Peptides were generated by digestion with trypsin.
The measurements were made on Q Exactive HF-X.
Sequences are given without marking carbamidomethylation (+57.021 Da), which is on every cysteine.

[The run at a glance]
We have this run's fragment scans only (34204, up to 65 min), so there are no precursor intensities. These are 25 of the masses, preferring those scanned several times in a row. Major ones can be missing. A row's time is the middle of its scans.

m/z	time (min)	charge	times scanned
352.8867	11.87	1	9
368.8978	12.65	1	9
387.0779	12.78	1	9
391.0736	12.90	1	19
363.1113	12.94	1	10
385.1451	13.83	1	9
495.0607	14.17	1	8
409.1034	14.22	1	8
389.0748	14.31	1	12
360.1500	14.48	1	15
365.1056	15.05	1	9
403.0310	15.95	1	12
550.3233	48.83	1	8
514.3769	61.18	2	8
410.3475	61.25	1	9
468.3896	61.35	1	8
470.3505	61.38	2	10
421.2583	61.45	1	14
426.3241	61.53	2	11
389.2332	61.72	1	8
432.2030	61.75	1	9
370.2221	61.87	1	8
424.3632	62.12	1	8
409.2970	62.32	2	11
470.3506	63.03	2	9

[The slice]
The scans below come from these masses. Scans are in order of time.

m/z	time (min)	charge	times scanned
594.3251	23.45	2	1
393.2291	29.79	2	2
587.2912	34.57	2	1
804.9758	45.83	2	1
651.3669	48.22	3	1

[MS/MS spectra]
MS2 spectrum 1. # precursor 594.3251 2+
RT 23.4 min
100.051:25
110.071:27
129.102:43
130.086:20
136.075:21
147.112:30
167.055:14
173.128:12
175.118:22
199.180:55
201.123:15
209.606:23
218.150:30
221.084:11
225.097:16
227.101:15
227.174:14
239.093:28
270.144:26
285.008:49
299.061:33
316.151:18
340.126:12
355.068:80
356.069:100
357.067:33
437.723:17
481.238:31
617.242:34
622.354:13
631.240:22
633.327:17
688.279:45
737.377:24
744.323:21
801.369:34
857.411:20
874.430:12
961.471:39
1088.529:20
Proposed peptides:
#1 IISHDAGYIAK - almost certain, 99%
Peak identities:
110.07,imm. H
129.10,y1-H2O
130.09,y1-NH3
136.08,imm. Y
147.11,y1
199.18,a2
201.12,y2-NH3
218.15,y2
227.17,b2
340.13,internal-SHD
437.72,y8^2+
481.24,y9^2+
622.35,y6
737.38,y7
857.41,b8
874.43,y8
961.47,y9

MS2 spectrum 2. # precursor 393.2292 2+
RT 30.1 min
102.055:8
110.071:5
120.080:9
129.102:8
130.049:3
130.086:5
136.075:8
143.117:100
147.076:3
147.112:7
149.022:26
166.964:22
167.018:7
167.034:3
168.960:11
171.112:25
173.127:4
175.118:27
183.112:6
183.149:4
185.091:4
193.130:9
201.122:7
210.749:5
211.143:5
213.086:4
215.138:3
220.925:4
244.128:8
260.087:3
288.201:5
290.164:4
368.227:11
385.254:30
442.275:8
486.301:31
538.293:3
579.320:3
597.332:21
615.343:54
Proposed peptides:
#1 GLETPLR - almost certain, 98%
Peak identities:
102.06,imm. E
143.12,a2
171.11,b2
175.12,y1
183.15,internal-PL-CO
211.14,internal-PL
288.20,y2
368.23,y3-NH3
385.25,y3
486.30,y4
597.33,y5-H2O
615.34,y5

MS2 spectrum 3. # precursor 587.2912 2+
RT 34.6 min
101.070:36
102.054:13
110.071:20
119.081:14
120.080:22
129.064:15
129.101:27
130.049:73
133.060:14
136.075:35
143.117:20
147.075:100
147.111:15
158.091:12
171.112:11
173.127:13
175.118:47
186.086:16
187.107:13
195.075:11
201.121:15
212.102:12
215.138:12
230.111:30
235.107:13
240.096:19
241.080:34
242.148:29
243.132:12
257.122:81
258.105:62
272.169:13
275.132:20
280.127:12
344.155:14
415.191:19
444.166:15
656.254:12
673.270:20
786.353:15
Proposed peptides:
#1 TQNAEEIIQQ - almost certain, 99%
Peak identities:
101.07,imm. Q
102.05,imm. E
129.06,y1-H2O
130.05,y1-NH3
147.08,y1
212.10,b2-H2O
230.11,b2
257.12,y2-H2O
258.11,y2-NH3
275.13,y2
344.16,b3
415.19,b4
444.17,internal-NAEE
673.27,b6
786.35,b7

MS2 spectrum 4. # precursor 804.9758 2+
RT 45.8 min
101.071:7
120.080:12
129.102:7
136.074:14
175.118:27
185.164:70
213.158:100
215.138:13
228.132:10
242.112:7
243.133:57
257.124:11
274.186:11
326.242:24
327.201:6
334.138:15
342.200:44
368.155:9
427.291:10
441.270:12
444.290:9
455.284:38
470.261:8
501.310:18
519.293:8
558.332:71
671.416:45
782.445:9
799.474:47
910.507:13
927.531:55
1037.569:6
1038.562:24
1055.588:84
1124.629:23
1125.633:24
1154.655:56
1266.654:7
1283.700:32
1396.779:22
Proposed peptides: unassigned

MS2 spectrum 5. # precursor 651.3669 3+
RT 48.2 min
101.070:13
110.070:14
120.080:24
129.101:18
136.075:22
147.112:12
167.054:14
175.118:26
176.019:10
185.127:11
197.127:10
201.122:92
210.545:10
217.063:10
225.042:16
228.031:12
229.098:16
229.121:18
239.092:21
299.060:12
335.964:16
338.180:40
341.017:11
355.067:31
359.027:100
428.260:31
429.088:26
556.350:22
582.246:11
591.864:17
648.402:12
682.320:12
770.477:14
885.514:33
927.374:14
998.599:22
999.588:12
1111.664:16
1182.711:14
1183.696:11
Proposed peptides:
#1 DLNGEQLALIDTIKPGVR - almost certain, 99%
Peak identities:
101.07,imm. Q
175.12,y1
201.12,a2
229.12,b2
428.26,y4
556.35,y5
591.86,y11^2+
648.40,y12^2+
770.48,y7
885.51,y8
998.60,y9
1111.66,y10
1182.71,y11

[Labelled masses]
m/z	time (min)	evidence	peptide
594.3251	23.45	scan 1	IISHDAGYIAK
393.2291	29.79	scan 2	GLETPLR
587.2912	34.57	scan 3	TQNAEEIIQQ
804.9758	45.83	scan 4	unassigned
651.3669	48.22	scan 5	DLNGEQLALIDTIKPGVR